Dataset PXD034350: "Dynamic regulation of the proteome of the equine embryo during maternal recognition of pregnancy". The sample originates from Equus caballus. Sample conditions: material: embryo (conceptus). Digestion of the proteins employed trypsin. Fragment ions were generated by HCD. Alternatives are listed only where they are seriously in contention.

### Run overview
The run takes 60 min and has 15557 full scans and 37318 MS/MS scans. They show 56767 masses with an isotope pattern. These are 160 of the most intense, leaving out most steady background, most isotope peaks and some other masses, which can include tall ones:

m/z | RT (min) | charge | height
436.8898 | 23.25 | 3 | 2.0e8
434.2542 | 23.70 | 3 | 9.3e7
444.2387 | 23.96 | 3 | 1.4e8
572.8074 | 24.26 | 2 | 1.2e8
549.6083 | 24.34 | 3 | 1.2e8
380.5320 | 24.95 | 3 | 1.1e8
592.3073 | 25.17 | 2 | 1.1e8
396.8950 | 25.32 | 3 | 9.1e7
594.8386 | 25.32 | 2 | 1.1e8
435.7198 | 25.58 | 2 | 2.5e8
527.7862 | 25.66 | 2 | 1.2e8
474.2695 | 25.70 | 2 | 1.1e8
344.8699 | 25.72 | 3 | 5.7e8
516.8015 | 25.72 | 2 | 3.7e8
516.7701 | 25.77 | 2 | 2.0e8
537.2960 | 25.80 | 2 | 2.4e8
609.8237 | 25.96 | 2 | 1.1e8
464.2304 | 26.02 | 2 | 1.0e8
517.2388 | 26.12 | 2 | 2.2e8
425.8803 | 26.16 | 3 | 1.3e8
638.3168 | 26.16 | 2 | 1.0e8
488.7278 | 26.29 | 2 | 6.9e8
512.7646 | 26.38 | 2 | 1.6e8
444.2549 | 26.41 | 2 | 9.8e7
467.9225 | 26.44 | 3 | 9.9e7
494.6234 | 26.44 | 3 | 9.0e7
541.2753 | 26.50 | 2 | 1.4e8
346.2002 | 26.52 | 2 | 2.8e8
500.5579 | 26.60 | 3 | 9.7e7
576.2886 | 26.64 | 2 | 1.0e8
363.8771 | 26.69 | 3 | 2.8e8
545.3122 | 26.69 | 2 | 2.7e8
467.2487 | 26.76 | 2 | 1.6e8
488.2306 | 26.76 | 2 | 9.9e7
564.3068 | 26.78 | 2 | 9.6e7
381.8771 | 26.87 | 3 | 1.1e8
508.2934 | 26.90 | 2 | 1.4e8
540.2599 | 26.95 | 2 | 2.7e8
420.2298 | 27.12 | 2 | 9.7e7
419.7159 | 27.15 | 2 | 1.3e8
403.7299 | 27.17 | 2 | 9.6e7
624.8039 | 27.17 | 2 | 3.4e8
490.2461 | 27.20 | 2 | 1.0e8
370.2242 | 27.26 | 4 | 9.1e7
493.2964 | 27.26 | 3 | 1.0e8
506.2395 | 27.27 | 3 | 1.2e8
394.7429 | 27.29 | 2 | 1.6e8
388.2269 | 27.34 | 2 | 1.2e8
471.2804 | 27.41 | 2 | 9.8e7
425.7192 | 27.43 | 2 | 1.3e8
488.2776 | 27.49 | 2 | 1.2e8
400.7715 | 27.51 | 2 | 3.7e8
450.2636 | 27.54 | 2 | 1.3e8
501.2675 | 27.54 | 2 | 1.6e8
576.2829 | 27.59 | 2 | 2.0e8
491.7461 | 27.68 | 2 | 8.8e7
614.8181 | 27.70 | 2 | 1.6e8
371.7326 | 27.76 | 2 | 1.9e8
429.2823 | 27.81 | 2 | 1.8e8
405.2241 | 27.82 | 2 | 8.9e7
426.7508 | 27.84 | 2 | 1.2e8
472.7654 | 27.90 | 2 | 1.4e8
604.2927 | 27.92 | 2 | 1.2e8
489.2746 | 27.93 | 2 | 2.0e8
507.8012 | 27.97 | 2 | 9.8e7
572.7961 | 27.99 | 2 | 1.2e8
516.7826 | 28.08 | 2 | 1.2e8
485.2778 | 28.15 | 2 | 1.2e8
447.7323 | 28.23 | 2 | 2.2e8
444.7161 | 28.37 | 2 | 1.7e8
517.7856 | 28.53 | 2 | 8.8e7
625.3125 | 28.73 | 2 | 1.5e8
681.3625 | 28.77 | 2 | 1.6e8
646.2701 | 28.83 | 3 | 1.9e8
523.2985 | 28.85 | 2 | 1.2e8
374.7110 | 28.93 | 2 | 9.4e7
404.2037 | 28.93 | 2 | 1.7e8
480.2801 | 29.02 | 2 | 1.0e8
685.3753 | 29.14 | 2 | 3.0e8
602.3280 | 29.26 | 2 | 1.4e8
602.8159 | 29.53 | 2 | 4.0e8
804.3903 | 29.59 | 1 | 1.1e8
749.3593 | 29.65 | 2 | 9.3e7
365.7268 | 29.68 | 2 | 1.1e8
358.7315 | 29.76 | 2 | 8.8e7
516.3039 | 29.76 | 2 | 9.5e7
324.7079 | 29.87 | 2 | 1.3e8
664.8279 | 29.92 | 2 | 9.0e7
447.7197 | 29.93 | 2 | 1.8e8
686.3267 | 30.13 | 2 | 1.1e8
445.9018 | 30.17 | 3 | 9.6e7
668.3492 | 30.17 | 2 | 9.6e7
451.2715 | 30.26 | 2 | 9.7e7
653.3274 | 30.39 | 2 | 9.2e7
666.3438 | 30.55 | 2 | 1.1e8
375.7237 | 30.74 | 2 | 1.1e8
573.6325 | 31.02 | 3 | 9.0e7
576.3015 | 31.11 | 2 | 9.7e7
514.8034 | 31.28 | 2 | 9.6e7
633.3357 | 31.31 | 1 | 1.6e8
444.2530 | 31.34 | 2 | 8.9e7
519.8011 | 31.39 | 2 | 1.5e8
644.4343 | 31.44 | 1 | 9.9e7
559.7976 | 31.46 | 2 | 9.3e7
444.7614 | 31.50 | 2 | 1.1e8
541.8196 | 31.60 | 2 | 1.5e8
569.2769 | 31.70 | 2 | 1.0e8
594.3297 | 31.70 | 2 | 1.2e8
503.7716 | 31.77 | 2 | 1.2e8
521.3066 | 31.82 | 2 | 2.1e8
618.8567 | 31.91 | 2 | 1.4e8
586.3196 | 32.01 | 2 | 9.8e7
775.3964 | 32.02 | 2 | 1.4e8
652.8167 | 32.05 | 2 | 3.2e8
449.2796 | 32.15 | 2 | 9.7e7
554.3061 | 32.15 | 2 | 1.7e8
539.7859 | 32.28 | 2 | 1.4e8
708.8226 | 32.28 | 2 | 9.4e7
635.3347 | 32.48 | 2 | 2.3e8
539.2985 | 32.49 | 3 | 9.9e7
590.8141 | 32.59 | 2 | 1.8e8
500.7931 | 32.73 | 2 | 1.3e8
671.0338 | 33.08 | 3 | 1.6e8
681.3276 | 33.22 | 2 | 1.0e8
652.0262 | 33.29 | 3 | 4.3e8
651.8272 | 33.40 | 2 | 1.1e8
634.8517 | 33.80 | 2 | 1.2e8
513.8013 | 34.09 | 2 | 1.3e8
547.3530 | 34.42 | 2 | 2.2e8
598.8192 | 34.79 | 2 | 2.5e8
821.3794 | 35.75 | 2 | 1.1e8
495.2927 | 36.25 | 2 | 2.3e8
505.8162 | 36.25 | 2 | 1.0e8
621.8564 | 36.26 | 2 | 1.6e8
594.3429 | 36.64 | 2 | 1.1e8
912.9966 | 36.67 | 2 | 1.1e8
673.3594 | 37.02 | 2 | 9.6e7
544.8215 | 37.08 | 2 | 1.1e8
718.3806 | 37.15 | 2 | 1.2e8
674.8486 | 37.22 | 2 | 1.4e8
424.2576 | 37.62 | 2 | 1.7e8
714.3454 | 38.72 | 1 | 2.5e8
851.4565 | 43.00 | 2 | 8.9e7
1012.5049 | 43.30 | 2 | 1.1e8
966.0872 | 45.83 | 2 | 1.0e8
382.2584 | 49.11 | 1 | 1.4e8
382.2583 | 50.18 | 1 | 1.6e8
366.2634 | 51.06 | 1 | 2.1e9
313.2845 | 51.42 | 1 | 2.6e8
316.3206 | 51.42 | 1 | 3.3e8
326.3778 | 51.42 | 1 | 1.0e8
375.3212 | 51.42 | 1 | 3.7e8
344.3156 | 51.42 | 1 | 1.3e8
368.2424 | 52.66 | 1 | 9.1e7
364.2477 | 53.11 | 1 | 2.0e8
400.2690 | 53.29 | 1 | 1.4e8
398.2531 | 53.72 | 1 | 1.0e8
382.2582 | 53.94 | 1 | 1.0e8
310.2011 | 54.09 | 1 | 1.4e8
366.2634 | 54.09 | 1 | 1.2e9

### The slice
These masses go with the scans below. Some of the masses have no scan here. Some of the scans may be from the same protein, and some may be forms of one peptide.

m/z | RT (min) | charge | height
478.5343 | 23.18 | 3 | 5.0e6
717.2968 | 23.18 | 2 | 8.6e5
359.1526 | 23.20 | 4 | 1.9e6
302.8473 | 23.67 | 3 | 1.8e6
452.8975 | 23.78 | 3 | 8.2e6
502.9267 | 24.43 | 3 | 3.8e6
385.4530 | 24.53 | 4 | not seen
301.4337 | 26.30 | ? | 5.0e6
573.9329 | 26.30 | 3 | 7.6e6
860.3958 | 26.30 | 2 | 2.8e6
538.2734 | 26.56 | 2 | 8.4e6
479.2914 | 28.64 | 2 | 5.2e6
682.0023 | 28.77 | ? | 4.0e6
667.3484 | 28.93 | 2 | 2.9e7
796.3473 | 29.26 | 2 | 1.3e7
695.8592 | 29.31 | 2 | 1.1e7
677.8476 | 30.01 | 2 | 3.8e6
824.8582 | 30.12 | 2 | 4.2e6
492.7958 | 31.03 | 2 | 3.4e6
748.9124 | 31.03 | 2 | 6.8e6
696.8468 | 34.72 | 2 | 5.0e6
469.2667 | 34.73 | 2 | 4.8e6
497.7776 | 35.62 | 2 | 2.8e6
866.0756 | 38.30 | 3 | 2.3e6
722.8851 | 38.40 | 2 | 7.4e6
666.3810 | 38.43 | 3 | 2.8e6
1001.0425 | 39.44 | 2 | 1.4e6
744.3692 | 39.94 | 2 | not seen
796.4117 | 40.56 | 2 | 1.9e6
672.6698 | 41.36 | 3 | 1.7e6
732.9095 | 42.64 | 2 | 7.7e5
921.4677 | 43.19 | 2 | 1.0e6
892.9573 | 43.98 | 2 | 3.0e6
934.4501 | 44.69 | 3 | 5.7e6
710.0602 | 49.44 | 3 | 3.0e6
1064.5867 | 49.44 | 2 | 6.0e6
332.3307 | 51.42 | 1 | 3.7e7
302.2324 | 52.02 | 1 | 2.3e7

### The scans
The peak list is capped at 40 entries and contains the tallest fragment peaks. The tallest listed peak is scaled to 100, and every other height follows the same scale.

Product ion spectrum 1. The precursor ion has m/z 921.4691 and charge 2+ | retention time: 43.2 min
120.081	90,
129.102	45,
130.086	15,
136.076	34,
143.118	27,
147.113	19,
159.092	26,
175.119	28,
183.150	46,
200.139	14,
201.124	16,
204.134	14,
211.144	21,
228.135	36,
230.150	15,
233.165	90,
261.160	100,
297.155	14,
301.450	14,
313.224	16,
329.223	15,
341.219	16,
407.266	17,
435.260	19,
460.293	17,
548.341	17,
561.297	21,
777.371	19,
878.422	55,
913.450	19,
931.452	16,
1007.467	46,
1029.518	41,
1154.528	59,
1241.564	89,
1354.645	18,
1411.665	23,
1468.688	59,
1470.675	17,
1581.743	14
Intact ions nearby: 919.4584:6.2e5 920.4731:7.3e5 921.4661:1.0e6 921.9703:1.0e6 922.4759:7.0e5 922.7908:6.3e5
Matched peaks: 120.081 -> imm F; 175.119 -> y1; 201.124 -> internal LS; 228.135 -> internal IGG; 233.165 -> a2; 261.160 -> b2; 341.219 -> internal IGGL; 561.297 -> y4; 777.371 -> y6; 878.422 -> y7; 1007.467 -> y8; 1154.528 -> y9; 1241.564 -> y10; 1354.645 -> y11; 1411.665 -> y12; 1468.688 -> y13
Rank 1: LFIGGLSFETTDE[Carbamidomethyl]SLR (confidence 70%)
Source protein: Heterogeneous nuclear ribonucleoprotein A1 (HNRNPA1, F6YZ44), if the peptide is right

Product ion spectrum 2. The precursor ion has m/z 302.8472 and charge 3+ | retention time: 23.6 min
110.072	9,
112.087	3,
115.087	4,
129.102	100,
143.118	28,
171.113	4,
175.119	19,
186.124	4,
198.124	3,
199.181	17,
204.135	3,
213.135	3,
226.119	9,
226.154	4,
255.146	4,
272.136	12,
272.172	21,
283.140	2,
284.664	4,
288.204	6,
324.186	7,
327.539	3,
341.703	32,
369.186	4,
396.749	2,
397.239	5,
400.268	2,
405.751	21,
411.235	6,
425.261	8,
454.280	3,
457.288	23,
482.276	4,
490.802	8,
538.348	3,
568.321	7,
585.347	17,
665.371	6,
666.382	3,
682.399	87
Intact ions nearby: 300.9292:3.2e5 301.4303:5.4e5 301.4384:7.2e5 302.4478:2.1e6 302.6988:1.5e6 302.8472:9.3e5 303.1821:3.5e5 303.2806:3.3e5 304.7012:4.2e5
Matched peaks: 110.072 -> imm H; 112.087 -> imm R-NH3; 175.119 -> y1; 213.135 -> y3 2+; 272.136 -> b2; 288.204 -> y2; 369.186 -> b3; 425.261 -> y3; 454.280 -> a4; 482.276 -> b4; 538.348 -> y4
Rank 1: RDPLHIR (confidence 90%)
Source protein: NAD(P)H oxidoreductase RTN4IP1, mitochondrial (RTN4IP1, A0A3Q2KSF6)

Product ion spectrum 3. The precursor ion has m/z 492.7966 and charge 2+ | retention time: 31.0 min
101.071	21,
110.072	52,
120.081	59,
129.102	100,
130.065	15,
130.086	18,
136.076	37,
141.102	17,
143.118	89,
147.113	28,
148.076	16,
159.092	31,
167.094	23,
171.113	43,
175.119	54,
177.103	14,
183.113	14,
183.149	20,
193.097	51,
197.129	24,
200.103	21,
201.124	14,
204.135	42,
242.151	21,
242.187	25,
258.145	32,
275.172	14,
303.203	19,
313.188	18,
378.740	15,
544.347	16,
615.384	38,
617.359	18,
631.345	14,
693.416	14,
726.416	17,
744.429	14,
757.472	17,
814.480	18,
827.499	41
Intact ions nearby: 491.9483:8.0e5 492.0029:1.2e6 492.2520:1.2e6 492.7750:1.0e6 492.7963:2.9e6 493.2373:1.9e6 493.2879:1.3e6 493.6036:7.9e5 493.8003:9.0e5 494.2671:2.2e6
Matched peaks: 143.118 -> a2; 171.113 -> b2; 175.119 -> y1; 200.103 -> internal AAG; 242.151 -> b3; 313.188 -> b4; 544.347 -> y4; 615.384 -> y5; 726.416 -> y7-NH3; 814.480 -> y8
Rank 1: GLAAGAGRRR (confidence 85%)
Source protein: Phospholipase D family member 6 (A0A3Q2H7B8)

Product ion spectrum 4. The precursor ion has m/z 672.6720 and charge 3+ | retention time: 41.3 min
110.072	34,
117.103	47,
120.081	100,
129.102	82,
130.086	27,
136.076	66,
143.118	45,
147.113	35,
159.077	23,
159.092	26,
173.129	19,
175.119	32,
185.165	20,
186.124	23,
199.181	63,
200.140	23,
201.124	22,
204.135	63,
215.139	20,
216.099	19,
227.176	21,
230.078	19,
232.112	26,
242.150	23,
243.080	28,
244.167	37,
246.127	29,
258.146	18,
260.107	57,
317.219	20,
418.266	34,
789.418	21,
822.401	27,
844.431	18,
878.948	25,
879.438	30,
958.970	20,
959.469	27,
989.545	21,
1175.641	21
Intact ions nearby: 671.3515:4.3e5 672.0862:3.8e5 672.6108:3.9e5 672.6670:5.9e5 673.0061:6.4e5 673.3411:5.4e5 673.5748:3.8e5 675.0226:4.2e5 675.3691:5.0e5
Matched peaks: 110.072 -> imm H; 129.102 -> y1-H2O; 130.086 -> y1-NH3; 147.113 -> y1; 186.124 -> y2-H2O; 201.124 -> y4-NH3 2+; 204.135 -> y2; 232.112 -> a2; 260.107 -> b2; 317.219 -> y3; 418.266 -> y4; 822.401 -> y15 2+; 878.948 -> y16 2+; 958.970 -> y17 2+; 959.469 -> y17 2+ 13C; 989.545 -> y9; 1175.641 -> y11
Rank 1: VC[Carbamidomethyl]IDSEHSVDTLLETLGK (confidence 99%)
Source protein: Copper transport protein ATOX1 (A0A9L0RWE3)

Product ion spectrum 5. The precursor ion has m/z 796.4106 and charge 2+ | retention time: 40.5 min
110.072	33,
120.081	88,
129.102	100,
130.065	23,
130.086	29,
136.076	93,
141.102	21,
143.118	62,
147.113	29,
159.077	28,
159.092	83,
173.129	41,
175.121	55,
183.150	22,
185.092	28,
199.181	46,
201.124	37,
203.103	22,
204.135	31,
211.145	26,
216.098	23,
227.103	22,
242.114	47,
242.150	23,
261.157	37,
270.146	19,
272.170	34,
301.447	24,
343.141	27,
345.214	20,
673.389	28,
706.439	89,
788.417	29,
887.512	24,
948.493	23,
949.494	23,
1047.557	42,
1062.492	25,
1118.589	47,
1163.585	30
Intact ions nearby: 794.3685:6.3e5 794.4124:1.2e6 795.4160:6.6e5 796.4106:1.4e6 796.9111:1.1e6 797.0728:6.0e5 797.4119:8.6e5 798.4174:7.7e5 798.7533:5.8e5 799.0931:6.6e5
Matched peaks: 129.102 -> y1-H2O; 130.086 -> y1-NH3; 147.113 -> y1; 159.092 -> imm W; 343.141 -> b3-H2O; 673.389 -> y6; 887.512 -> y8; 1047.557 -> y9; 1118.589 -> y10
Rank 1: WSSLAC[Carbamidomethyl]TIALD[Carbamidomethyl]AVK (confidence 35%)
Source protein: T-complex protein 1 subunit gamma (CCT3, F6V3D5), if the peptide is right

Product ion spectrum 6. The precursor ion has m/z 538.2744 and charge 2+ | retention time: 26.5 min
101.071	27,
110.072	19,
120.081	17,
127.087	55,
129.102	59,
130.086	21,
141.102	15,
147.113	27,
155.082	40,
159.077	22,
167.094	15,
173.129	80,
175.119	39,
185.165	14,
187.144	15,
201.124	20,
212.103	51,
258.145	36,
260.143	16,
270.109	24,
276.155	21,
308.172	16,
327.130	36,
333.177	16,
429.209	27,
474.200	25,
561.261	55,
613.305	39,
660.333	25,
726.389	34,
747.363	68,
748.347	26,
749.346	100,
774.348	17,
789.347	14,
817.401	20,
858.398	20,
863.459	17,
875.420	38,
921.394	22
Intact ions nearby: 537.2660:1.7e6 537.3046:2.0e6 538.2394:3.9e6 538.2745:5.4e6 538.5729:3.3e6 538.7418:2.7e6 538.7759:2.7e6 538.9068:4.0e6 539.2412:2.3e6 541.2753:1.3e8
Matched peaks: 101.071 -> imm Q; 173.129 -> a2; 175.119 -> y1; 201.124 -> b2; 258.145 -> internal SVA; 429.209 -> y7-H2O 2+; 561.261 -> y4; 660.333 -> y5; 747.363 -> y6; 858.398 -> y7-NH3; 875.420 -> y7
Rank 1: SLQSVAEE[Carbamidomethyl]R (confidence 35%) / SLQSVAE[Carbamidomethyl]ER (confidence 35%)
Same sequence; the site is what is uncertain.
Source protein: Ribosomal protein L15 (RPL15, F6RMA4), if the peptide is right

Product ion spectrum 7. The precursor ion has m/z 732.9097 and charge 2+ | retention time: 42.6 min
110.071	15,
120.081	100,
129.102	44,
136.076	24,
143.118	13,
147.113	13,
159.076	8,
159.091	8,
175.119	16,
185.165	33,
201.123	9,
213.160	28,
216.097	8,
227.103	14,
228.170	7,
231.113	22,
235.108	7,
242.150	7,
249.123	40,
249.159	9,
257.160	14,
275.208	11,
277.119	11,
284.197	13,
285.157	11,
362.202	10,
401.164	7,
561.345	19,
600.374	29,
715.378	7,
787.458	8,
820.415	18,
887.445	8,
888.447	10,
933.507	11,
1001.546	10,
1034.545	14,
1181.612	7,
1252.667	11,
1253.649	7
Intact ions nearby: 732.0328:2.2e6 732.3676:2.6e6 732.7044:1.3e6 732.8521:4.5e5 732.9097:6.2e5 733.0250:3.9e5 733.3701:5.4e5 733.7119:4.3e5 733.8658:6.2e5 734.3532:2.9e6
Matched peaks: 120.081 -> imm F; 129.102 -> y1-H2O; 147.113 -> y1; 185.165 -> a2; 201.123 -> internal LS; 213.160 -> b2; 231.113 -> internal FT-H2O; 249.123 -> internal FT; 284.197 -> b3; 561.345 -> y5; 715.378 -> y6-H2O; 820.415 -> y7; 933.507 -> y8; 1001.546 -> b9; 1034.545 -> y9; 1181.612 -> y10; 1252.667 -> y11
Rank 1: IVAFTLSD[Carbamidomethyl]PGLFK (confidence 75%)
Source protein: Aspartate aminotransferase, cytoplasmic (GOT1, P08906), if the peptide is right

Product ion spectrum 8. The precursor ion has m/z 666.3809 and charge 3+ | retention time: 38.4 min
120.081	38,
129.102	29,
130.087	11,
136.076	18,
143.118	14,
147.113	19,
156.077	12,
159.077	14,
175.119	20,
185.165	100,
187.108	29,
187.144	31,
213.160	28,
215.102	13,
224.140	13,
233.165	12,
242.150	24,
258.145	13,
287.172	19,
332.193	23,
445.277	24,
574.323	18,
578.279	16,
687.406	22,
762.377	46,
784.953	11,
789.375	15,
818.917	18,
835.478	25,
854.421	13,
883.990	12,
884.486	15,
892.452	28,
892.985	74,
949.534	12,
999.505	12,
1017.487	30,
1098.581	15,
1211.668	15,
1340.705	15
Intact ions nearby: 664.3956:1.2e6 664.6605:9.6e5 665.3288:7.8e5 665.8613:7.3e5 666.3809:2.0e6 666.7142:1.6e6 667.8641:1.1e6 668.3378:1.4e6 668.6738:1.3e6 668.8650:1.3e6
Matched peaks: 129.102 -> y1-H2O; 130.087 -> y1-NH3; 147.113 -> y1; 185.165 -> a2; 213.160 -> b2; 258.145 -> y2-NH3; 332.193 -> y3; 445.277 -> y4; 574.323 -> y5; 687.406 -> y6; 784.953 -> y14 2+; 835.478 -> y15 2+; 883.990 -> y16-H2O 2+; 884.486 -> y16-NH3 2+; 892.985 -> y16 2+; 949.534 -> y17 2+; 1098.581 -> b10; 1211.668 -> b11
Rank 1: VIDTSLTRDPLVIELGQK (confidence 99%)
Source protein: peptidylprolyl isomerase (FKBP11, A0A3Q2I4D1)

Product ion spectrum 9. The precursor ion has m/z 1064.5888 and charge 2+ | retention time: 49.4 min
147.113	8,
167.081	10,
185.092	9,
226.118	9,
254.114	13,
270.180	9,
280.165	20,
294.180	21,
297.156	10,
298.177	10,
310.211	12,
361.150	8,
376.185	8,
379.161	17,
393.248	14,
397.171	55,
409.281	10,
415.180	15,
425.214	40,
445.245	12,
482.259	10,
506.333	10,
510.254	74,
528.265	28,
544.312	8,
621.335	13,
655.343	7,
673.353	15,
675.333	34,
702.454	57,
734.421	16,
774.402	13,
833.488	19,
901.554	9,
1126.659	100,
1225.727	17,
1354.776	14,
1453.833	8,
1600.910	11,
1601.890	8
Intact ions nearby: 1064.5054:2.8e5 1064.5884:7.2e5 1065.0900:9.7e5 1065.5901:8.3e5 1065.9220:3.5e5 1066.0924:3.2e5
Matched peaks: 147.113 -> y1; 167.081 -> internal SP-H2O; 185.092 -> internal SP; 226.118 -> internal PQ; 280.165 -> internal PSI-H2O; 294.180 -> y2; 297.156 -> internal PQA; 298.177 -> internal PSI; 310.211 -> internal PVL; 376.185 -> internal FVE; 393.248 -> y3; 397.171 -> b4-H2O; 409.281 -> internal PVLV; 415.180 -> b4; 425.214 -> internal PQAQ; 445.245 -> internal PSIF; 506.333 -> y4; 510.254 -> b5-H2O; 528.265 -> b5; 544.312 -> internal PSIFV; 621.335 -> internal PQAQPV; 673.353 -> internal PSIFVE; 675.333 -> b6; 702.454 -> y6; 774.402 -> b7; 901.554 -> y8; 1126.659 -> y10; 1225.727 -> y11; 1354.776 -> y12; 1453.833 -> y13; 1600.910 -> y14
Rank 1: [Acetyl]-TSPSIFVEVPQAQPVLVFK (confidence 99%)
Source protein: Aspartate aminotransferase, cytoplasmic (GOT1, P08906)

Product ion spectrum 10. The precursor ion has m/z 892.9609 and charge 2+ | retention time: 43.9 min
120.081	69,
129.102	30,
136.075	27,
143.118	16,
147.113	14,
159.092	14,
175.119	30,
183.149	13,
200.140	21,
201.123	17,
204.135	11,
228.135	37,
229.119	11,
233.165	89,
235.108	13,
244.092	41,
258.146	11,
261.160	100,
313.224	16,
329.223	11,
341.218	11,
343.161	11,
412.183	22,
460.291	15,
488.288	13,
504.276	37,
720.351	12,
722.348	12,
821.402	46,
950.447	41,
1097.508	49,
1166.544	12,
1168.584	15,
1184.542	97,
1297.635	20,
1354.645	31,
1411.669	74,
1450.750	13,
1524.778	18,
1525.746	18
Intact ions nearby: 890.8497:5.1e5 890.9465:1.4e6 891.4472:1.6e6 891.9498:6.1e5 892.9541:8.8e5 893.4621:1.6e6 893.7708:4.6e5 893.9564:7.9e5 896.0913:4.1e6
Matched peaks: 120.081 -> imm F; 175.119 -> y1; 201.123 -> internal LS; 228.135 -> internal IGG; 233.165 -> a2; 235.108 -> internal SF; 258.146 -> internal GLS; 261.160 -> b2; 341.218 -> internal IGGL; 460.291 -> a5; 488.288 -> b5; 504.276 -> y4; 720.351 -> y6; 821.402 -> y7; 950.447 -> y8; 1097.508 -> y9; 1166.544 -> y10-H2O; 1184.542 -> y10; 1297.635 -> y11; 1354.645 -> y12; 1411.669 -> y13
Rank 1: LFIGGLSFETTDESLR (confidence 99%)
Source protein: Heterogeneous nuclear ribonucleoprotein A1 (HNRNPA1, F6YZ44)

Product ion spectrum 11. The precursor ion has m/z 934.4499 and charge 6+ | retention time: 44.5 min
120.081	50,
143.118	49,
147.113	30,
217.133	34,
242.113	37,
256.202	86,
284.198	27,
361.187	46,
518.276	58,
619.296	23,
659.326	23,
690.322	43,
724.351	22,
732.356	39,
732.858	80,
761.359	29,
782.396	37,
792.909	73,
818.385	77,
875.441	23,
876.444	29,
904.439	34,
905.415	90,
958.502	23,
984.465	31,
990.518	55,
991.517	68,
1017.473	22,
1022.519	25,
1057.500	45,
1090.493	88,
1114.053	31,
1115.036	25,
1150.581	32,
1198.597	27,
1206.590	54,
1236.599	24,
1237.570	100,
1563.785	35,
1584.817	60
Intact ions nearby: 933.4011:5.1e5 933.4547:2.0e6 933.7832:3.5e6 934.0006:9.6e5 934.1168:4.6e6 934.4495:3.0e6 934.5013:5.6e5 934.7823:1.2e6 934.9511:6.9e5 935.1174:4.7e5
Matched peaks: no assignments
Rank 1: none found

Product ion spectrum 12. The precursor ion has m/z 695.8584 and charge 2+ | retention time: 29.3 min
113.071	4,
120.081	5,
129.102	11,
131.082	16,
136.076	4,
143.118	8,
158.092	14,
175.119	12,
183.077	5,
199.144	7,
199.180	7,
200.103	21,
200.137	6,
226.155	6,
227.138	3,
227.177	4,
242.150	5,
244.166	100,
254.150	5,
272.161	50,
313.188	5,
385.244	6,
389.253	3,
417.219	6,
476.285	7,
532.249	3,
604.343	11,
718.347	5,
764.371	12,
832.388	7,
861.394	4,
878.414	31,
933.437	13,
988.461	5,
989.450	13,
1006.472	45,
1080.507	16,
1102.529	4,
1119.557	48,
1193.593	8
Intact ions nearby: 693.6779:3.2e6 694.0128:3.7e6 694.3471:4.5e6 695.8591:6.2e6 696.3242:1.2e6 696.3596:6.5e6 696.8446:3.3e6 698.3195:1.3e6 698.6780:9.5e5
Matched peaks: 131.082 -> a1; 158.092 -> y1-NH3; 175.119 -> y1; 199.180 -> internal LI-CO; 227.177 -> internal LI; 242.150 -> internal IQ; 244.166 -> a2; 254.150 -> b2-H2O; 272.161 -> b2; 385.244 -> b3; 389.253 -> y3; 476.285 -> y4; 604.343 -> y6; 764.371 -> y7; 861.394 -> y8-NH3; 878.414 -> y8; 988.461 -> y9-H2O; 989.450 -> y9-NH3; 1006.472 -> y9; 1102.529 -> y10-NH3; 1119.557 -> y10
Rank 1: [Carbamidomethyl]-TLIQNC[Carbamidomethyl]GASTIR (confidence 50%)
Source protein: T-complex protein 1 subunit gamma (CCT3, F6V3D5), if the peptide is right

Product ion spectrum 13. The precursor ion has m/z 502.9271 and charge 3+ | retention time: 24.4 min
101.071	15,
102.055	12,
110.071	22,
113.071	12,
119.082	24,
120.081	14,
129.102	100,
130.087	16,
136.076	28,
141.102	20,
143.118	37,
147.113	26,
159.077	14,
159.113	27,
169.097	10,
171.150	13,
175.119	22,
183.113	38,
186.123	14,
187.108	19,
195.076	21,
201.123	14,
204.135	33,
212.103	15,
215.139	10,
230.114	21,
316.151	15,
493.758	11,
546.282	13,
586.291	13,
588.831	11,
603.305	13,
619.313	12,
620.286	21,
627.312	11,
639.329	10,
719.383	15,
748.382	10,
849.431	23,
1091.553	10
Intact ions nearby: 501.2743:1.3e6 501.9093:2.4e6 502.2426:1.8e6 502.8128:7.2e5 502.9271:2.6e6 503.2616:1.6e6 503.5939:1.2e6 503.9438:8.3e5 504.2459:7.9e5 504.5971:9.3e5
Matched peaks: 101.071 -> imm Q; 102.055 -> imm E; 129.102 -> y1-H2O; 130.087 -> y1-NH3; 147.113 -> y1; 186.123 -> y2-H2O; 187.108 -> y2-NH3; 204.135 -> y2; 212.103 -> b2-H2O; 230.114 -> b2; 316.151 -> y3-NH3; 546.282 -> y10 2+; 620.286 -> y6; 639.329 -> y12 2+; 748.382 -> y7; 849.431 -> y8; 1091.553 -> y10
Rank 1: TQSVEITKTDAEGK (confidence 99%)
Source protein: CD2 associated protein (CD2AP, A0A3Q2IEX7)

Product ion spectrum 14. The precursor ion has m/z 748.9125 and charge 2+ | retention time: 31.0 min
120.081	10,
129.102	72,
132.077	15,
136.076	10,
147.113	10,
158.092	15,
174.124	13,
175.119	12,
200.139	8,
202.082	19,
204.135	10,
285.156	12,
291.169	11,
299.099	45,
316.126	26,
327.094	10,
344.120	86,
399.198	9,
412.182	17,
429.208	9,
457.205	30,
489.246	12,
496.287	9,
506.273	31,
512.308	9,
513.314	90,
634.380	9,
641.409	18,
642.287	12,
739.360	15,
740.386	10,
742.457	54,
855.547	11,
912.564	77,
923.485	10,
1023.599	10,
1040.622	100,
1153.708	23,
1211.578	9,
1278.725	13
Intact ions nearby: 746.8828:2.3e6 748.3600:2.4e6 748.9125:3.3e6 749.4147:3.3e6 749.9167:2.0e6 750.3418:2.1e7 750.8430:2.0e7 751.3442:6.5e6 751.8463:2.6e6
Matched peaks: 129.102 -> y1-H2O; 147.113 -> y1; 202.082 -> a3; 327.094 -> b4-NH3; 344.120 -> b4; 457.205 -> b5; 512.308 -> y9-NH3 2+; 634.380 -> y11 2+; 742.457 -> y6; 912.564 -> y8; 1023.599 -> y9-NH3; 1040.622 -> y9; 1153.708 -> y10
Rank 1: GGDNIQVAVVPKD[Carbamidomethyl]K (confidence 30%) / GGDNIQVAVVPK[Carbamidomethyl]DK (confidence 10%)
Same sequence; the site is what is uncertain.
Source protein: RING-type E3 ubiquitin transferase (TRIM45, A0A9L0TIS4), if the peptide is right

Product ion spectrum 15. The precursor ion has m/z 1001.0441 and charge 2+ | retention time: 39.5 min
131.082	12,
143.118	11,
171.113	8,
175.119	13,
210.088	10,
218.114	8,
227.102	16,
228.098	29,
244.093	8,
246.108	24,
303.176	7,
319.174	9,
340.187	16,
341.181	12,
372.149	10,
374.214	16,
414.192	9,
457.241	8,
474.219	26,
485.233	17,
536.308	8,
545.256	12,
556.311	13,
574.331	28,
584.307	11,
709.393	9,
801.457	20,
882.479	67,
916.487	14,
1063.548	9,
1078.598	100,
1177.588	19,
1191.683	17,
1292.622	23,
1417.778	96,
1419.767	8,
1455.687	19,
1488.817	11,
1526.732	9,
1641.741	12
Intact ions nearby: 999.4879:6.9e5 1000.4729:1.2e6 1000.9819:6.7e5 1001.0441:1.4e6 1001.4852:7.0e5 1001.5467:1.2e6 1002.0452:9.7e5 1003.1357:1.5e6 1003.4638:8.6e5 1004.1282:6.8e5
Matched peaks: 143.118 -> a2; 171.113 -> b2; 175.119 -> y1; 227.102 -> internal PE; 244.093 -> internal N[Deamidated]GA; 319.174 -> y3; 340.187 -> internal PEL; 536.308 -> internal PELPV; 556.311 -> a7; 584.307 -> b7; 709.393 -> y15 2+; 882.479 -> y10; 1078.598 -> y12; 1191.683 -> y13; 1417.778 -> y15; 1488.817 -> y16
Rank 1: GIVN[Deamidated]GAAPELPVPAGGPALGSR (confidence 85%)
Source protein: Vacuolar proton pump subunit B (ATP6V1B2, F6Y4J0)

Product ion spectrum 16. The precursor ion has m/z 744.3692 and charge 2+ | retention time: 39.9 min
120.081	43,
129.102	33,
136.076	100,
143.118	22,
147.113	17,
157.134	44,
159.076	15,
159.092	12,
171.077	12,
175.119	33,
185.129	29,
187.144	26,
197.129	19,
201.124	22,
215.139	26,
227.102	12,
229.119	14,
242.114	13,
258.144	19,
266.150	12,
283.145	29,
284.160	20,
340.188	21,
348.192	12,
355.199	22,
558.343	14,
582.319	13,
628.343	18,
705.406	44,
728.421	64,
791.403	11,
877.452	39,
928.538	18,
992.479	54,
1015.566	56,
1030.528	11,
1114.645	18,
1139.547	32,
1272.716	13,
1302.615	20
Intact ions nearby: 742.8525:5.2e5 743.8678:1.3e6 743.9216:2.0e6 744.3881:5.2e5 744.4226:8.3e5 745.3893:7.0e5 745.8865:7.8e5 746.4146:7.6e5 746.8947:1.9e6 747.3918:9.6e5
Matched peaks: 120.081 -> imm F; 136.076 -> imm Y; 157.134 -> a2; 175.119 -> y1; 185.129 -> b2; 348.192 -> b3; 558.343 -> y5; 705.406 -> y6; 877.452 -> y8; 992.479 -> y9; 1139.547 -> y10; 1302.615 -> y11
Rank 1: AIYFDGDFGQVVR isolated at M+1 (confidence 99%)
Source protein: Tr-type G domain-containing protein (A0A9L0SIA2)

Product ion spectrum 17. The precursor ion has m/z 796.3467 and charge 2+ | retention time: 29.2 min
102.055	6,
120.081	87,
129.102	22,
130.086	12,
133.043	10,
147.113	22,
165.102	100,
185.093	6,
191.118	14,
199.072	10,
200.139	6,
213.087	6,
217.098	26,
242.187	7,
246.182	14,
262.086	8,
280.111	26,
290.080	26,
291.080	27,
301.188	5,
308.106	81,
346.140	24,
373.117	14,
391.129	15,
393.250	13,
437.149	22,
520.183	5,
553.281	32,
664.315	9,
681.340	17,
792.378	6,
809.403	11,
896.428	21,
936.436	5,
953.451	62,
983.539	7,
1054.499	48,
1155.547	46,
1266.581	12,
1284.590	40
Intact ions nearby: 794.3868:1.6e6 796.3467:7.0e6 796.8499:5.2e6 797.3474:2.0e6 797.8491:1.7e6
Matched peaks: 102.055 -> imm E; 120.081 -> imm F; 129.102 -> y1-H2O; 130.086 -> y1-NH3; 133.043 -> imm C(cam); 147.113 -> y1; 246.182 -> y2; 262.086 -> internal C[Carbamidomethyl]E-CO; 280.111 -> a2; 290.080 -> internal C[Carbamidomethyl]E; 308.106 -> b2; 373.117 -> internal C[Carbamidomethyl]ET-H2O; 391.129 -> internal C[Carbamidomethyl]ET; 393.250 -> y3; 437.149 -> b3; 520.183 -> b4-H2O; 553.281 -> y4; 664.315 -> y5-NH3; 681.340 -> y5; 792.378 -> y6-NH3; 809.403 -> y6; 896.428 -> y7; 953.451 -> y8; 1054.499 -> y9; 1155.547 -> y10; 1266.581 -> y11-H2O; 1284.590 -> y11
Rank 1: FC[Carbamidomethyl]ETTGSQQC[Carbamidomethyl]FVK (confidence 99%)
Source protein: UPAR/Ly6 domain-containing protein (LOC100630076, F6TW55)

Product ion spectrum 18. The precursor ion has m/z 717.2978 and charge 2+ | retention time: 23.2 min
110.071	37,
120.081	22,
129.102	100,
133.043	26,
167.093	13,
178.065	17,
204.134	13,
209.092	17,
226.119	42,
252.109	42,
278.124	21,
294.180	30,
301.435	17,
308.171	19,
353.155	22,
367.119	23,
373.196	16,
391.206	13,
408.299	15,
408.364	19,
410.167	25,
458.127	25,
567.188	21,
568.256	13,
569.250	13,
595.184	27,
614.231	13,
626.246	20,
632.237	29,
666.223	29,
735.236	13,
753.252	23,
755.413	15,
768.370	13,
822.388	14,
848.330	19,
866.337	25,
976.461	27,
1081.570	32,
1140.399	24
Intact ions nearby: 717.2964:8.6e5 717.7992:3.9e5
Matched peaks: 110.071 -> imm H; 120.081 -> imm F; 133.043 -> a1; 294.180 -> y2; 458.127 -> b3; 567.188 -> a4; 568.256 -> y4; 595.184 -> b4; 626.246 -> b10-NH3 2+; 666.223 -> b5; 735.236 -> b6-H2O; 753.252 -> b6; 768.370 -> y6; 822.388 -> y7-NH3; 848.330 -> b7-H2O; 866.337 -> b7; 976.461 -> y8; 1140.399 -> b9
Rank 1: C[Carbamidomethyl]C[Carbamidomethyl]HHASLC[Carbamidomethyl]NKF (confidence 99%)
Source protein: UPAR/Ly6 domain-containing protein (LOC100630076, F6TW55)

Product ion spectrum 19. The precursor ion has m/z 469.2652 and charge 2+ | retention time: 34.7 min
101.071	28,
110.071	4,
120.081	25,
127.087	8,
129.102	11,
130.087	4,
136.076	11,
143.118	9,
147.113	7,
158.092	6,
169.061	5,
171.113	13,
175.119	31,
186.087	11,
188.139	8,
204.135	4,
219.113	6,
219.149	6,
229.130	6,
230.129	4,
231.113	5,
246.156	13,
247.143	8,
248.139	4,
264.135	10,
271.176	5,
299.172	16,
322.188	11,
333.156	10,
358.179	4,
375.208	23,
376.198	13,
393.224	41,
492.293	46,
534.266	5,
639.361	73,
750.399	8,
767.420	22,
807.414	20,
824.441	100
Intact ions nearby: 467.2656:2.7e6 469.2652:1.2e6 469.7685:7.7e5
Matched peaks: 101.071 -> imm Q; 120.081 -> imm F; 143.118 -> a2; 158.092 -> y1-NH3; 171.113 -> b2; 175.119 -> y1; 186.087 -> internal GQ; 219.113 -> internal FA; 219.149 -> internal FV-CO; 229.130 -> y2-NH3; 246.156 -> y2; 247.143 -> internal FV; 271.176 -> a3; 299.172 -> b3; 333.156 -> internal GQF; 376.198 -> y3-NH3; 393.224 -> y3; 492.293 -> y4; 639.361 -> y5; 750.399 -> y6-NH3; 767.420 -> y6; 807.414 -> y7-NH3; 824.441 -> y7
Rank 1: IGQFVFAR (confidence 99%)
Source protein: L-aminoadipate-semialdehyde dehydrogenase-phosphopantetheinyl transferase (AASDHPPT, F6RGX7)

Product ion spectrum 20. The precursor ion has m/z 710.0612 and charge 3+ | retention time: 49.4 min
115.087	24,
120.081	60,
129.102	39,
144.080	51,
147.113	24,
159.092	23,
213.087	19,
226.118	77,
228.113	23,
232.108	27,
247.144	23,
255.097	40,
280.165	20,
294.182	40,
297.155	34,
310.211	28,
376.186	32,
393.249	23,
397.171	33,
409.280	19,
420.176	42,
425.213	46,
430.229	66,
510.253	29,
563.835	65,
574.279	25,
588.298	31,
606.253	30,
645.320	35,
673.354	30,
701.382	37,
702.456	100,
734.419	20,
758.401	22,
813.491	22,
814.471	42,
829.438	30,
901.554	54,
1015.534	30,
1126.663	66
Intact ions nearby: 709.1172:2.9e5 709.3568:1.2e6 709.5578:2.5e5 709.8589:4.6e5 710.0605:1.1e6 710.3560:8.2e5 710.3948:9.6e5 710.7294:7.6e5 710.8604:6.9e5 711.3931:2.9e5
Same neutral mass as scan 9, in a different charge state and at about the same time. Recurring here: scan 9's y1, y2, y3, y6, y8 and y10.
Matched peaks: 120.081 -> imm F; 129.102 -> y1-H2O; 147.113 -> y1; 213.087 -> b2-H2O; 294.182 -> y2; 297.155 -> internal PQA; 310.211 -> internal PVL; 376.186 -> internal FVE; 393.249 -> y3; 397.171 -> b4-H2O; 409.280 -> internal PVLV; 425.213 -> internal PQAQ; 510.253 -> b5-H2O; 563.835 -> y10 2+; 673.354 -> internal PSIFVE; 702.456 -> y6; 813.491 -> y7-NH3; 901.554 -> y8; 1126.663 -> y10
Rank 1: [Acetyl]-TSPSIFVEVPQAQPVLVFK (confidence 90%)
Source protein: Aspartate aminotransferase, cytoplasmic (GOT1, P08906)

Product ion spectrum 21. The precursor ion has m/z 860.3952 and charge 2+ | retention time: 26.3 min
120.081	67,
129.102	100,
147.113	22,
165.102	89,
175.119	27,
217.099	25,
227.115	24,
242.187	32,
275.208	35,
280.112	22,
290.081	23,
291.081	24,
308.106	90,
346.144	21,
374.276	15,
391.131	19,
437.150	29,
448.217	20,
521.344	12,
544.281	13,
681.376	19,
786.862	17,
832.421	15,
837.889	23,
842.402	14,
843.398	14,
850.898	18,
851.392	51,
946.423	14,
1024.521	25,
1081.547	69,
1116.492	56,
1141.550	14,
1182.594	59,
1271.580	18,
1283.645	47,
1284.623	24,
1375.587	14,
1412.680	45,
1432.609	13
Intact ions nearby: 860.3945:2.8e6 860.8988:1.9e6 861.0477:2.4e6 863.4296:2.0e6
Against scan 17, this peptide measures about 128.10 Da heavier. Recurring here: that scan's b2, b3 and y1. Moved by the same mass: that scan's y2 to 374.276 (y3 here), y3 to 521.344 (y4 here), y4 to 681.376 (y5 here), y7 to 1024.521 (y8 here), y8 to 1081.547 (y9 here).
Matched peaks: 120.081 -> imm F; 129.102 -> y1-H2O; 147.113 -> y1; 275.208 -> y2; 280.112 -> a2; 290.081 -> internal C[Carbamidomethyl]E; 308.106 -> b2; 374.276 -> y3; 391.131 -> internal C[Carbamidomethyl]ET; 437.150 -> b3; 521.344 -> y4; 681.376 -> y5; 786.862 -> y13 2+; 851.392 -> prec-H2O 2+; 1024.521 -> y8; 1081.547 -> y9; 1182.594 -> y10; 1283.645 -> y11; 1412.680 -> y12
Rank 1: FC[Carbamidomethyl]ETTGSQQC[Carbamidomethyl]FVKK (confidence 99%)
Source protein: UPAR/Ly6 domain-containing protein (LOC100630076, F6TW55)

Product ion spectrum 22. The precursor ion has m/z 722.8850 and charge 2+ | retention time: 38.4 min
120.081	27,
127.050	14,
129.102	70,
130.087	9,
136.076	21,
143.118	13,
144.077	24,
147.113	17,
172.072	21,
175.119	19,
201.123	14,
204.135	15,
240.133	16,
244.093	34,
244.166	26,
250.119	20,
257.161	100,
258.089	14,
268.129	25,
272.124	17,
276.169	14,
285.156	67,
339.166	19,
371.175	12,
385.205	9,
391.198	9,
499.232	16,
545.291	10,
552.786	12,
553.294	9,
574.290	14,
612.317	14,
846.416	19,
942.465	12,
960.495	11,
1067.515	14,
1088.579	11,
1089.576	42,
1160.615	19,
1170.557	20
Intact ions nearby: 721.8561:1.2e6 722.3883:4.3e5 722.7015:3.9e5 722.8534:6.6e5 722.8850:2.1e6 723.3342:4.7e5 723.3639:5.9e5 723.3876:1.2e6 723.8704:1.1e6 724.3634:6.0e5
Matched peaks: 129.102 -> y1-H2O; 130.087 -> y1-NH3; 136.076 -> imm Y; 144.077 -> a1; 147.113 -> y1; 172.072 -> b1; 244.166 -> y2; 257.161 -> a2; 258.089 -> internal PC[Carbamidomethyl]; 268.129 -> b2-NH3; 285.156 -> b2; 339.166 -> b3-NH3; 371.175 -> internal PC[Carbamidomethyl]L; 499.232 -> internal PC[Carbamidomethyl]LQ; 545.291 -> y9 2+; 612.317 -> internal PC[Carbamidomethyl]LQL; 1089.576 -> y9; 1160.615 -> y10
Rank 1: [Carbamidomethyl]-NLAPC[Carbamidomethyl]LQLYAPK (confidence 25%)
Source protein: Gamma-interferon-inducible lysosomal thiol reductase (IFI30, F7BN14), if the peptide is right

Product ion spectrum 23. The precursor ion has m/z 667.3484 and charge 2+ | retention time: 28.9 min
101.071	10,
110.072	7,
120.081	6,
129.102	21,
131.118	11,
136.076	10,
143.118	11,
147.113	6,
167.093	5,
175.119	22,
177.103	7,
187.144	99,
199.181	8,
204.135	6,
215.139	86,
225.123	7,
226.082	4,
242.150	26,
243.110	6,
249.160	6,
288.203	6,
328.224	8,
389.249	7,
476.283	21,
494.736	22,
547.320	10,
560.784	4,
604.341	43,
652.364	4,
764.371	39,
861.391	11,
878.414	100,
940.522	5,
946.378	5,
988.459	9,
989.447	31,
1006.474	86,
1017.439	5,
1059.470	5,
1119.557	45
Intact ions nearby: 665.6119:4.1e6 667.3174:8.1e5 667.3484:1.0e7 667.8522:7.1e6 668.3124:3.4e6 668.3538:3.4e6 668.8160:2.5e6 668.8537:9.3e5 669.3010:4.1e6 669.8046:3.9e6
Matched peaks: 101.071 -> imm Q; 175.119 -> y1; 187.144 -> a2; 215.139 -> b2; 242.150 -> internal IQ; 243.110 -> internal QN; 288.203 -> y2; 328.224 -> b3; 389.249 -> y3; 476.283 -> y4; 494.736 -> y9-H2O 2+; 547.320 -> y5; 604.341 -> y6; 764.371 -> y7; 861.391 -> y8-NH3; 878.414 -> y8; 988.459 -> y9-H2O; 989.447 -> y9-NH3; 1006.474 -> y9; 1119.557 -> y10
Rank 1: TLIQNC[Carbamidomethyl]GASTIR (confidence 99%)
Source protein: T-complex protein 1 subunit gamma (CCT3, F6V3D5)

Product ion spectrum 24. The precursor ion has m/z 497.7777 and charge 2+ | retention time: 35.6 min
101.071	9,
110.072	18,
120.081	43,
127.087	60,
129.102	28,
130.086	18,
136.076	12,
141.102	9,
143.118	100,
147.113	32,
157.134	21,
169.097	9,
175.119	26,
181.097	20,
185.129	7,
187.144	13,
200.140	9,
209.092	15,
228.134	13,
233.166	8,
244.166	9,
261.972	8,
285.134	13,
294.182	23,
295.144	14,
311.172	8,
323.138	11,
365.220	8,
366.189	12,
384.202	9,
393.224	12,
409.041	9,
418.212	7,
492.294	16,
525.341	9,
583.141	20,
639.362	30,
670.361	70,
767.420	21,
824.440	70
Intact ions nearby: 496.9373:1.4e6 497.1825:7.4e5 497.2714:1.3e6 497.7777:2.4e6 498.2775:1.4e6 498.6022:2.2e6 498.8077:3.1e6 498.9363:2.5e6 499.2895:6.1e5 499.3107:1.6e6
Compared with scan 19, this peptide measures about 57.02 Da heavier. The peaks in common include scan 19's y1, y3, y4, y5, y6 and y7. Moved by the same mass: that scan's b2 to 228.134.
Matched peaks: 101.071 -> imm Q; 120.081 -> imm F; 143.118 -> a1; 175.119 -> y1; 200.140 -> a2; 228.134 -> b2; 393.224 -> y3; 492.294 -> y4; 639.362 -> y5; 767.420 -> y6; 824.440 -> y7
Rank 1: [Carbamidomethyl]-IGQFVFAR (confidence 85%)
Source protein: L-aminoadipate-semialdehyde dehydrogenase-phosphopantetheinyl transferase (AASDHPPT, F6RGX7)

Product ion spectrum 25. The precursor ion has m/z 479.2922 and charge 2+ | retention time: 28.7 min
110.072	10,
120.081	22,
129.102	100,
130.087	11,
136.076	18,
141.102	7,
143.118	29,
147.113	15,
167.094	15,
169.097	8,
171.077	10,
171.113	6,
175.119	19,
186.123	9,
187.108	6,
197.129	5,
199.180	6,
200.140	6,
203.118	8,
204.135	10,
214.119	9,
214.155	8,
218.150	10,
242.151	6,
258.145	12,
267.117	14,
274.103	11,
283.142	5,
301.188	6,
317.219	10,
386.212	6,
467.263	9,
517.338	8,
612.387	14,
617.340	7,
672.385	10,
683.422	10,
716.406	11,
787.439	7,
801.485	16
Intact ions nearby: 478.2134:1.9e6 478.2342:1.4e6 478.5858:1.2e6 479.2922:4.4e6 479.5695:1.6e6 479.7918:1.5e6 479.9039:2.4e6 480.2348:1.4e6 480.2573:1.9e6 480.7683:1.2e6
Matched peaks: 129.102 -> a1; 130.087 -> y1-NH3; 147.113 -> y1; 186.123 -> a2; 200.140 -> y2-H2O; 214.119 -> b2; 218.150 -> y2; 317.219 -> y3; 517.338 -> y5; 801.485 -> y8
Rank 1: [Carbamidomethyl]-VGNLTVVAK (confidence 85%)
Source protein: Aspartate aminotransferase, cytoplasmic (GOT1, P08906)

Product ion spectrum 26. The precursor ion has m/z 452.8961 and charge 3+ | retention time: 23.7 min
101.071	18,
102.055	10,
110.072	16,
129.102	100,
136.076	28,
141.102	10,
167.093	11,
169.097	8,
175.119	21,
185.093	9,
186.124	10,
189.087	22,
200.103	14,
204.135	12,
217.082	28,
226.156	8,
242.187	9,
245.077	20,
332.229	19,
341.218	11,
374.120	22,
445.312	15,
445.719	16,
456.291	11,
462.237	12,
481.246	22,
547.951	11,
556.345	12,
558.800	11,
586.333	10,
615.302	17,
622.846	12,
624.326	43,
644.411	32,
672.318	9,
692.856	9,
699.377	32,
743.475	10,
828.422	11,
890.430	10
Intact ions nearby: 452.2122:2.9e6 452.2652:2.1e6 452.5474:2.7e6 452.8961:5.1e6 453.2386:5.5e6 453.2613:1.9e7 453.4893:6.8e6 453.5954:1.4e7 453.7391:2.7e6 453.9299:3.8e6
Matched peaks: 101.071 -> imm Q; 102.055 -> imm E; 175.119 -> y1; 189.087 -> a2; 217.082 -> b2; 699.377 -> y5; 828.422 -> y6
Rank 1: SESPKEPE[Carbamidomethyl]QLR (confidence 35%)
Source protein: Heterogeneous nuclear ribonucleoprotein A1 (HNRNPA1, F6YZ44), if the peptide is right

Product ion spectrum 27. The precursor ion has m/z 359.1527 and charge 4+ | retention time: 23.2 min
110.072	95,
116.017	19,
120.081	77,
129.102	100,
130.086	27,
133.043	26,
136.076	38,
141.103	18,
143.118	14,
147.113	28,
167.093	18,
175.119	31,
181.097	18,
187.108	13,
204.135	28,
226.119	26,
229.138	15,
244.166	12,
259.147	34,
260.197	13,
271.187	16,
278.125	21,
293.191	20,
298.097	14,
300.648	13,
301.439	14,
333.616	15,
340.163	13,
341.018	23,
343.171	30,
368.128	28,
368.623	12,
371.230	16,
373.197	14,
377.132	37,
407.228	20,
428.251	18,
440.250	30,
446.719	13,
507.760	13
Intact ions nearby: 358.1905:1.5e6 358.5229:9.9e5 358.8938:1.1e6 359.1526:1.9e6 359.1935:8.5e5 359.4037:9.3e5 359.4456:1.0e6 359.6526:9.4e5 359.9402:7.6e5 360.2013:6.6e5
Matched peaks: 110.072 -> imm H; 120.081 -> imm F; 133.043 -> a1; 298.097 -> b4 2+; 333.616 -> b5 2+; 368.128 -> b6-H2O 2+; 377.132 -> b6 2+
Rank 1: C[Carbamidomethyl]C[Carbamidomethyl]HHASLC[Carbamidomethyl]NKF (confidence 85%)
Source protein: UPAR/Ly6 domain-containing protein (LOC100630076, F6TW55)

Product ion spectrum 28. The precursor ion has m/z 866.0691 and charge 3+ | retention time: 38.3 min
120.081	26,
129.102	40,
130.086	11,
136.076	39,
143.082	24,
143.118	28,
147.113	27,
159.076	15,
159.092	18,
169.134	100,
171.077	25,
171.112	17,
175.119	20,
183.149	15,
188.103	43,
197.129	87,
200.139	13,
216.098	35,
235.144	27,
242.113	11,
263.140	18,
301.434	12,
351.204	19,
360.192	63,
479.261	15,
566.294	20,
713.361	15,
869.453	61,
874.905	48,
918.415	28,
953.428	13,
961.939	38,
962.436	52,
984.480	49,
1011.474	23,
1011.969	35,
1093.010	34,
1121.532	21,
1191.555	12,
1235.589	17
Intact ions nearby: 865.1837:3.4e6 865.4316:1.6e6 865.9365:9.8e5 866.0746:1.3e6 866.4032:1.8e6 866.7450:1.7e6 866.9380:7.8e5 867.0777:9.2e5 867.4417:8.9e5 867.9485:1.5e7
Matched peaks: 120.081 -> imm F; 129.102 -> y1-H2O; 130.086 -> y1-NH3; 136.076 -> imm Y; 147.113 -> y1; 159.092 -> imm W; 169.134 -> internal PV-CO; 188.103 -> a2; 197.129 -> internal PV; 216.098 -> b2; 235.144 -> internal VY-CO; 263.140 -> internal VY; 351.204 -> y3; 360.192 -> internal PVY; 479.261 -> y5; 566.294 -> y6; 713.361 -> y7; 869.453 -> y9; 874.905 -> y16 2+; 918.415 -> y17 2+; 953.428 -> y18-NH3 2+; 961.939 -> y18 2+; 962.436 -> y18 2+ 13C; 984.480 -> y10; 1011.474 -> y19 2+; 1011.969 -> y19 2+ 13C; 1093.010 -> y20 2+; 1121.532 -> y11; 1235.589 -> y12
Rank 1: NTPVYVSSPTWENHN[Deamidated]GVFSGAGFK (confidence 90%)
Source protein: Aspartate aminotransferase, cytoplasmic (GOT1, P08906)

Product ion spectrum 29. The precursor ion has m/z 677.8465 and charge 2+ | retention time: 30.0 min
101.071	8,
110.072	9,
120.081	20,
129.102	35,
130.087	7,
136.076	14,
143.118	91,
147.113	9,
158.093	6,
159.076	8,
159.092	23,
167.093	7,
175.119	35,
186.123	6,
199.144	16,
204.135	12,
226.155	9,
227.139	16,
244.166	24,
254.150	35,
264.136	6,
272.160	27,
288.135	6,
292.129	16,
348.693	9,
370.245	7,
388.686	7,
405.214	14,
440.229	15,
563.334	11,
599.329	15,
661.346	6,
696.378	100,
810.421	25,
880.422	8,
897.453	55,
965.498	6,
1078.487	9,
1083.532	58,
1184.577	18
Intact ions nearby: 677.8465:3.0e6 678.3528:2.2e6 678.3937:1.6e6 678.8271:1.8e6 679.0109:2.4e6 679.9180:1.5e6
Matched peaks: 101.071 -> imm Q; 143.118 -> a1; 158.093 -> y1-NH3; 159.092 -> imm W; 175.119 -> y1; 244.166 -> a2; 254.150 -> b2-H2O; 272.160 -> b2; 288.135 -> internal TW; 348.693 -> y7 2+; 440.229 -> b3-H2O; 599.329 -> y6; 696.378 -> y7; 810.421 -> y8; 880.422 -> y9-NH3; 897.453 -> y9; 1083.532 -> y10; 1184.577 -> y11
Rank 1: [Carbamidomethyl]-ITWSNPPAQGAR (confidence 85%)
Source protein: Aspartate aminotransferase, cytoplasmic (GOT1, P08906)

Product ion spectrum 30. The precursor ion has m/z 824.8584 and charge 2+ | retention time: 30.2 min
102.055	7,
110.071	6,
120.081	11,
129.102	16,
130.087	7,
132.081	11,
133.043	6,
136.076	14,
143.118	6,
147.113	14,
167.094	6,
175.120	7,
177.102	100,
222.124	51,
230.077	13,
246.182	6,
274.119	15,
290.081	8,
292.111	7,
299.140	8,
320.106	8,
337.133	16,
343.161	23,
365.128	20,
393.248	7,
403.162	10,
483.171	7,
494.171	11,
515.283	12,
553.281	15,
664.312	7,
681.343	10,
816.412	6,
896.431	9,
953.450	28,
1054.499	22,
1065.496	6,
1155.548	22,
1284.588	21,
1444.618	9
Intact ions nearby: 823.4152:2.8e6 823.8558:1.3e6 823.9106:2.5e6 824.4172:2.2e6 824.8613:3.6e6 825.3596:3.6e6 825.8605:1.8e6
Relative to scan 17, this peptide measures about 57.02 Da heavier. Recurring here: scan 17's y3, y4, y5, y7, y8, y9, y10 and y11. Moved by the same mass: scan 17's b2 to 365.128, b3 to 494.171.
Matched peaks: 102.055 -> imm E; 120.081 -> imm F; 129.102 -> y1-H2O; 130.087 -> y1-NH3; 133.043 -> imm C(cam); 147.113 -> y1; 177.102 -> a1; 246.182 -> y2; 290.081 -> internal C[Carbamidomethyl]E; 337.133 -> a2; 365.128 -> b2; 393.248 -> y3; 494.171 -> b3; 553.281 -> y4; 664.312 -> y5-NH3; 681.343 -> y5; 896.431 -> y7; 953.450 -> y8; 1054.499 -> y9; 1155.548 -> y10; 1284.588 -> y11; 1444.618 -> y12
Rank 1: [Carbamidomethyl]-FC[Carbamidomethyl]ETTGSQQC[Carbamidomethyl]FVK (confidence 85%)
Source protein: UPAR/Ly6 domain-containing protein (LOC100630076, F6TW55)

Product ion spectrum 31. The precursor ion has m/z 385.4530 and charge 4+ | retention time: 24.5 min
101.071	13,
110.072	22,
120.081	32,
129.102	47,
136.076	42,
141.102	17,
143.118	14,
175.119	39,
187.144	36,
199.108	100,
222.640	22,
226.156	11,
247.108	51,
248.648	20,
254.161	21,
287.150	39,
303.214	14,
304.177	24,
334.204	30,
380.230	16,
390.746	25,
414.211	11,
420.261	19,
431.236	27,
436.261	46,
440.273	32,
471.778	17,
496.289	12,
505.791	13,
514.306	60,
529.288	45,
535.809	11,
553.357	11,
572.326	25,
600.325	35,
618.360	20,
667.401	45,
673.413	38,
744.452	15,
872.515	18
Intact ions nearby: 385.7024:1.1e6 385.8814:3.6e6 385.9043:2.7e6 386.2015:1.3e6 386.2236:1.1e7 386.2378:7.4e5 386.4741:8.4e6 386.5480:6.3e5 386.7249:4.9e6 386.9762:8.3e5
Matched peaks: no assignments
Rank 1: unknown

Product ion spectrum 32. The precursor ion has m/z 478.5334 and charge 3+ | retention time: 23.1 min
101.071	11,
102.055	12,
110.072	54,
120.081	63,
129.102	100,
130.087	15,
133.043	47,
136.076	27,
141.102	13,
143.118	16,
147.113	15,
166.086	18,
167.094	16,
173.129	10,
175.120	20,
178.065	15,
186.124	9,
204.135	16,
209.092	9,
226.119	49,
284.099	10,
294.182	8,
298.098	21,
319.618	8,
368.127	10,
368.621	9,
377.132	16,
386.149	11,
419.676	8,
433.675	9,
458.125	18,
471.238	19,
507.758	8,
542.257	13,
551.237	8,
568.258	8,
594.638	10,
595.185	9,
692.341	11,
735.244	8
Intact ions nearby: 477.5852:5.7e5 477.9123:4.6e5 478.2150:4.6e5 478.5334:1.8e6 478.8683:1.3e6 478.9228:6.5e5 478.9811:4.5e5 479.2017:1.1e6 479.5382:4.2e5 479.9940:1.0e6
Same neutral mass as scan 18, at another charge and at about the same time. Recurring here: scan 18's b3, b4, y2 and y4.
Matched peaks: 110.072 -> imm H; 120.081 -> imm F; 133.043 -> a1; 166.086 -> y1; 294.182 -> y2; 298.098 -> b4 2+; 368.127 -> b6-H2O 2+; 377.132 -> b6 2+; 433.675 -> b7 2+; 458.125 -> b3; 568.258 -> y4; 595.185 -> b4; 735.244 -> b6-H2O
Rank 1: C[Carbamidomethyl]C[Carbamidomethyl]HHASLC[Carbamidomethyl]NKF (confidence 99%)
Source protein: UPAR/Ly6 domain-containing protein (LOC100630076, F6TW55)

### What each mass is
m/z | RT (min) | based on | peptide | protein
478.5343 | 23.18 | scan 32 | C[Carbamidomethyl]C[Carbamidomethyl]HHASLC[Carbamidomethyl]NKF | UPAR/Ly6 domain-containing protein (F6TW55)
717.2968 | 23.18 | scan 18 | C[Carbamidomethyl]C[Carbamidomethyl]HHASLC[Carbamidomethyl]NKF | UPAR/Ly6 domain-containing protein (F6TW55)
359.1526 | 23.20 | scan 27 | C[Carbamidomethyl]C[Carbamidomethyl]HHASLC[Carbamidomethyl]NKF | UPAR/Ly6 domain-containing protein (F6TW55)
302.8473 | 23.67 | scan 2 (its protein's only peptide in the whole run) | RDPLHIR | RTN4IP1 (rests on one peptide)
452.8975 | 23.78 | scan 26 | SESPKEPE[Carbamidomethyl]QLR (only a guess) | HNRNPA1, if the peptide is right
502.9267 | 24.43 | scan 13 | TQSVEITKTDAEGK | CD2AP
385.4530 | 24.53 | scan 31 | not assigned | -
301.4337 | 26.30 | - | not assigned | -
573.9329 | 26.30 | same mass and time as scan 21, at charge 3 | FC[Carbamidomethyl]ETTGSQQC[Carbamidomethyl]FVKK | UPAR/Ly6 domain-containing protein (F6TW55)
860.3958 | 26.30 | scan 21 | FC[Carbamidomethyl]ETTGSQQC[Carbamidomethyl]FVKK | UPAR/Ly6 domain-containing protein (F6TW55)
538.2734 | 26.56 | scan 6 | SLQSVAEE[Carbamidomethyl]R (only a guess) | RPL15, if the peptide is right
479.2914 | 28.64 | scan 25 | [Carbamidomethyl]-VGNLTVVAK | GOT1
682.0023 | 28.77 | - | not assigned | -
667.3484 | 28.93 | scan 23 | TLIQNC[Carbamidomethyl]GASTIR | CCT3
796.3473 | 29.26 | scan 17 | FC[Carbamidomethyl]ETTGSQQC[Carbamidomethyl]FVK | UPAR/Ly6 domain-containing protein (F6TW55)
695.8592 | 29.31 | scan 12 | [Carbamidomethyl]-TLIQNC[Carbamidomethyl]GASTIR (only a guess) | CCT3, if the peptide is right
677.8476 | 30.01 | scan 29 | [Carbamidomethyl]-ITWSNPPAQGAR | GOT1
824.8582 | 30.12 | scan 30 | [Carbamidomethyl]-FC[Carbamidomethyl]ETTGSQQC[Carbamidomethyl]FVK | UPAR/Ly6 domain-containing protein (F6TW55)
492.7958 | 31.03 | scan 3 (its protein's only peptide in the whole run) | GLAAGAGRRR | Phospholipase D family member 6 (A0A3Q2H7B8) (rests on one peptide)
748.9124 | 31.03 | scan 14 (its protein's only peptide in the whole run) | GGDNIQVAVVPKD[Carbamidomethyl]K (only a guess) | TRIM45, if the peptide is right (rests on one peptide)
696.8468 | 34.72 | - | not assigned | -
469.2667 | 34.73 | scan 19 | IGQFVFAR | AASDHPPT
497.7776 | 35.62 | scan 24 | [Carbamidomethyl]-IGQFVFAR | AASDHPPT
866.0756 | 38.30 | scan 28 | NTPVYVSSPTWENHN[Deamidated]GVFSGAGFK | GOT1
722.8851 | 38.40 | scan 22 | [Carbamidomethyl]-NLAPC[Carbamidomethyl]LQLYAPK (only a guess) | IFI30, if the peptide is right
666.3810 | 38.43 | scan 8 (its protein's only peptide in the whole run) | VIDTSLTRDPLVIELGQK | FKBP11 (rests on one peptide)
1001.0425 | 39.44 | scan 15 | GIVN[Deamidated]GAAPELPVPAGGPALGSR | ATP6V1B2
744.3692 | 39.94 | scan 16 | AIYFDGDFGQVVR isolated at M+1 | Tr-type G domain-containing protein (A0A9L0SIA2)
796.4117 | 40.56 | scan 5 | WSSLAC[Carbamidomethyl]TIALD[Carbamidomethyl]AVK (only a guess) | CCT3, if the peptide is right
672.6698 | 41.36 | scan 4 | VC[Carbamidomethyl]IDSEHSVDTLLETLGK | Copper transport protein ATOX1 (A0A9L0RWE3)
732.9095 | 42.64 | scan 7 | IVAFTLSD[Carbamidomethyl]PGLFK (uncertain) | GOT1, if the peptide is right
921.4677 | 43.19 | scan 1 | LFIGGLSFETTDE[Carbamidomethyl]SLR (uncertain) | HNRNPA1, if the peptide is right
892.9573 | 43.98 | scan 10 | LFIGGLSFETTDESLR | HNRNPA1
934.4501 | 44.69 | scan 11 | not assigned | -
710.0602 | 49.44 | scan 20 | [Acetyl]-TSPSIFVEVPQAQPVLVFK | GOT1
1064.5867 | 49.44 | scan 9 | [Acetyl]-TSPSIFVEVPQAQPVLVFK | GOT1
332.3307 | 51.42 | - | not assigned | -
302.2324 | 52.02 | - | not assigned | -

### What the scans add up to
- Scans 9, 20, 25, 28 and 29: 4 peptides of Aspartate aminotransferase, cytoplasmic (GOT1, P08906). These scans cover residues 2-20, 131-154, 268-276 and 294-305 of its 413 residues. Scan 7 may belong here too.
- Scans 17, 18, 21, 27, 30 and 32: 3 peptides of UPAR/Ly6 domain-containing protein (LOC100630076, F6TW55). These scans cover residues 42-55 and 89-99 of its 99 residues.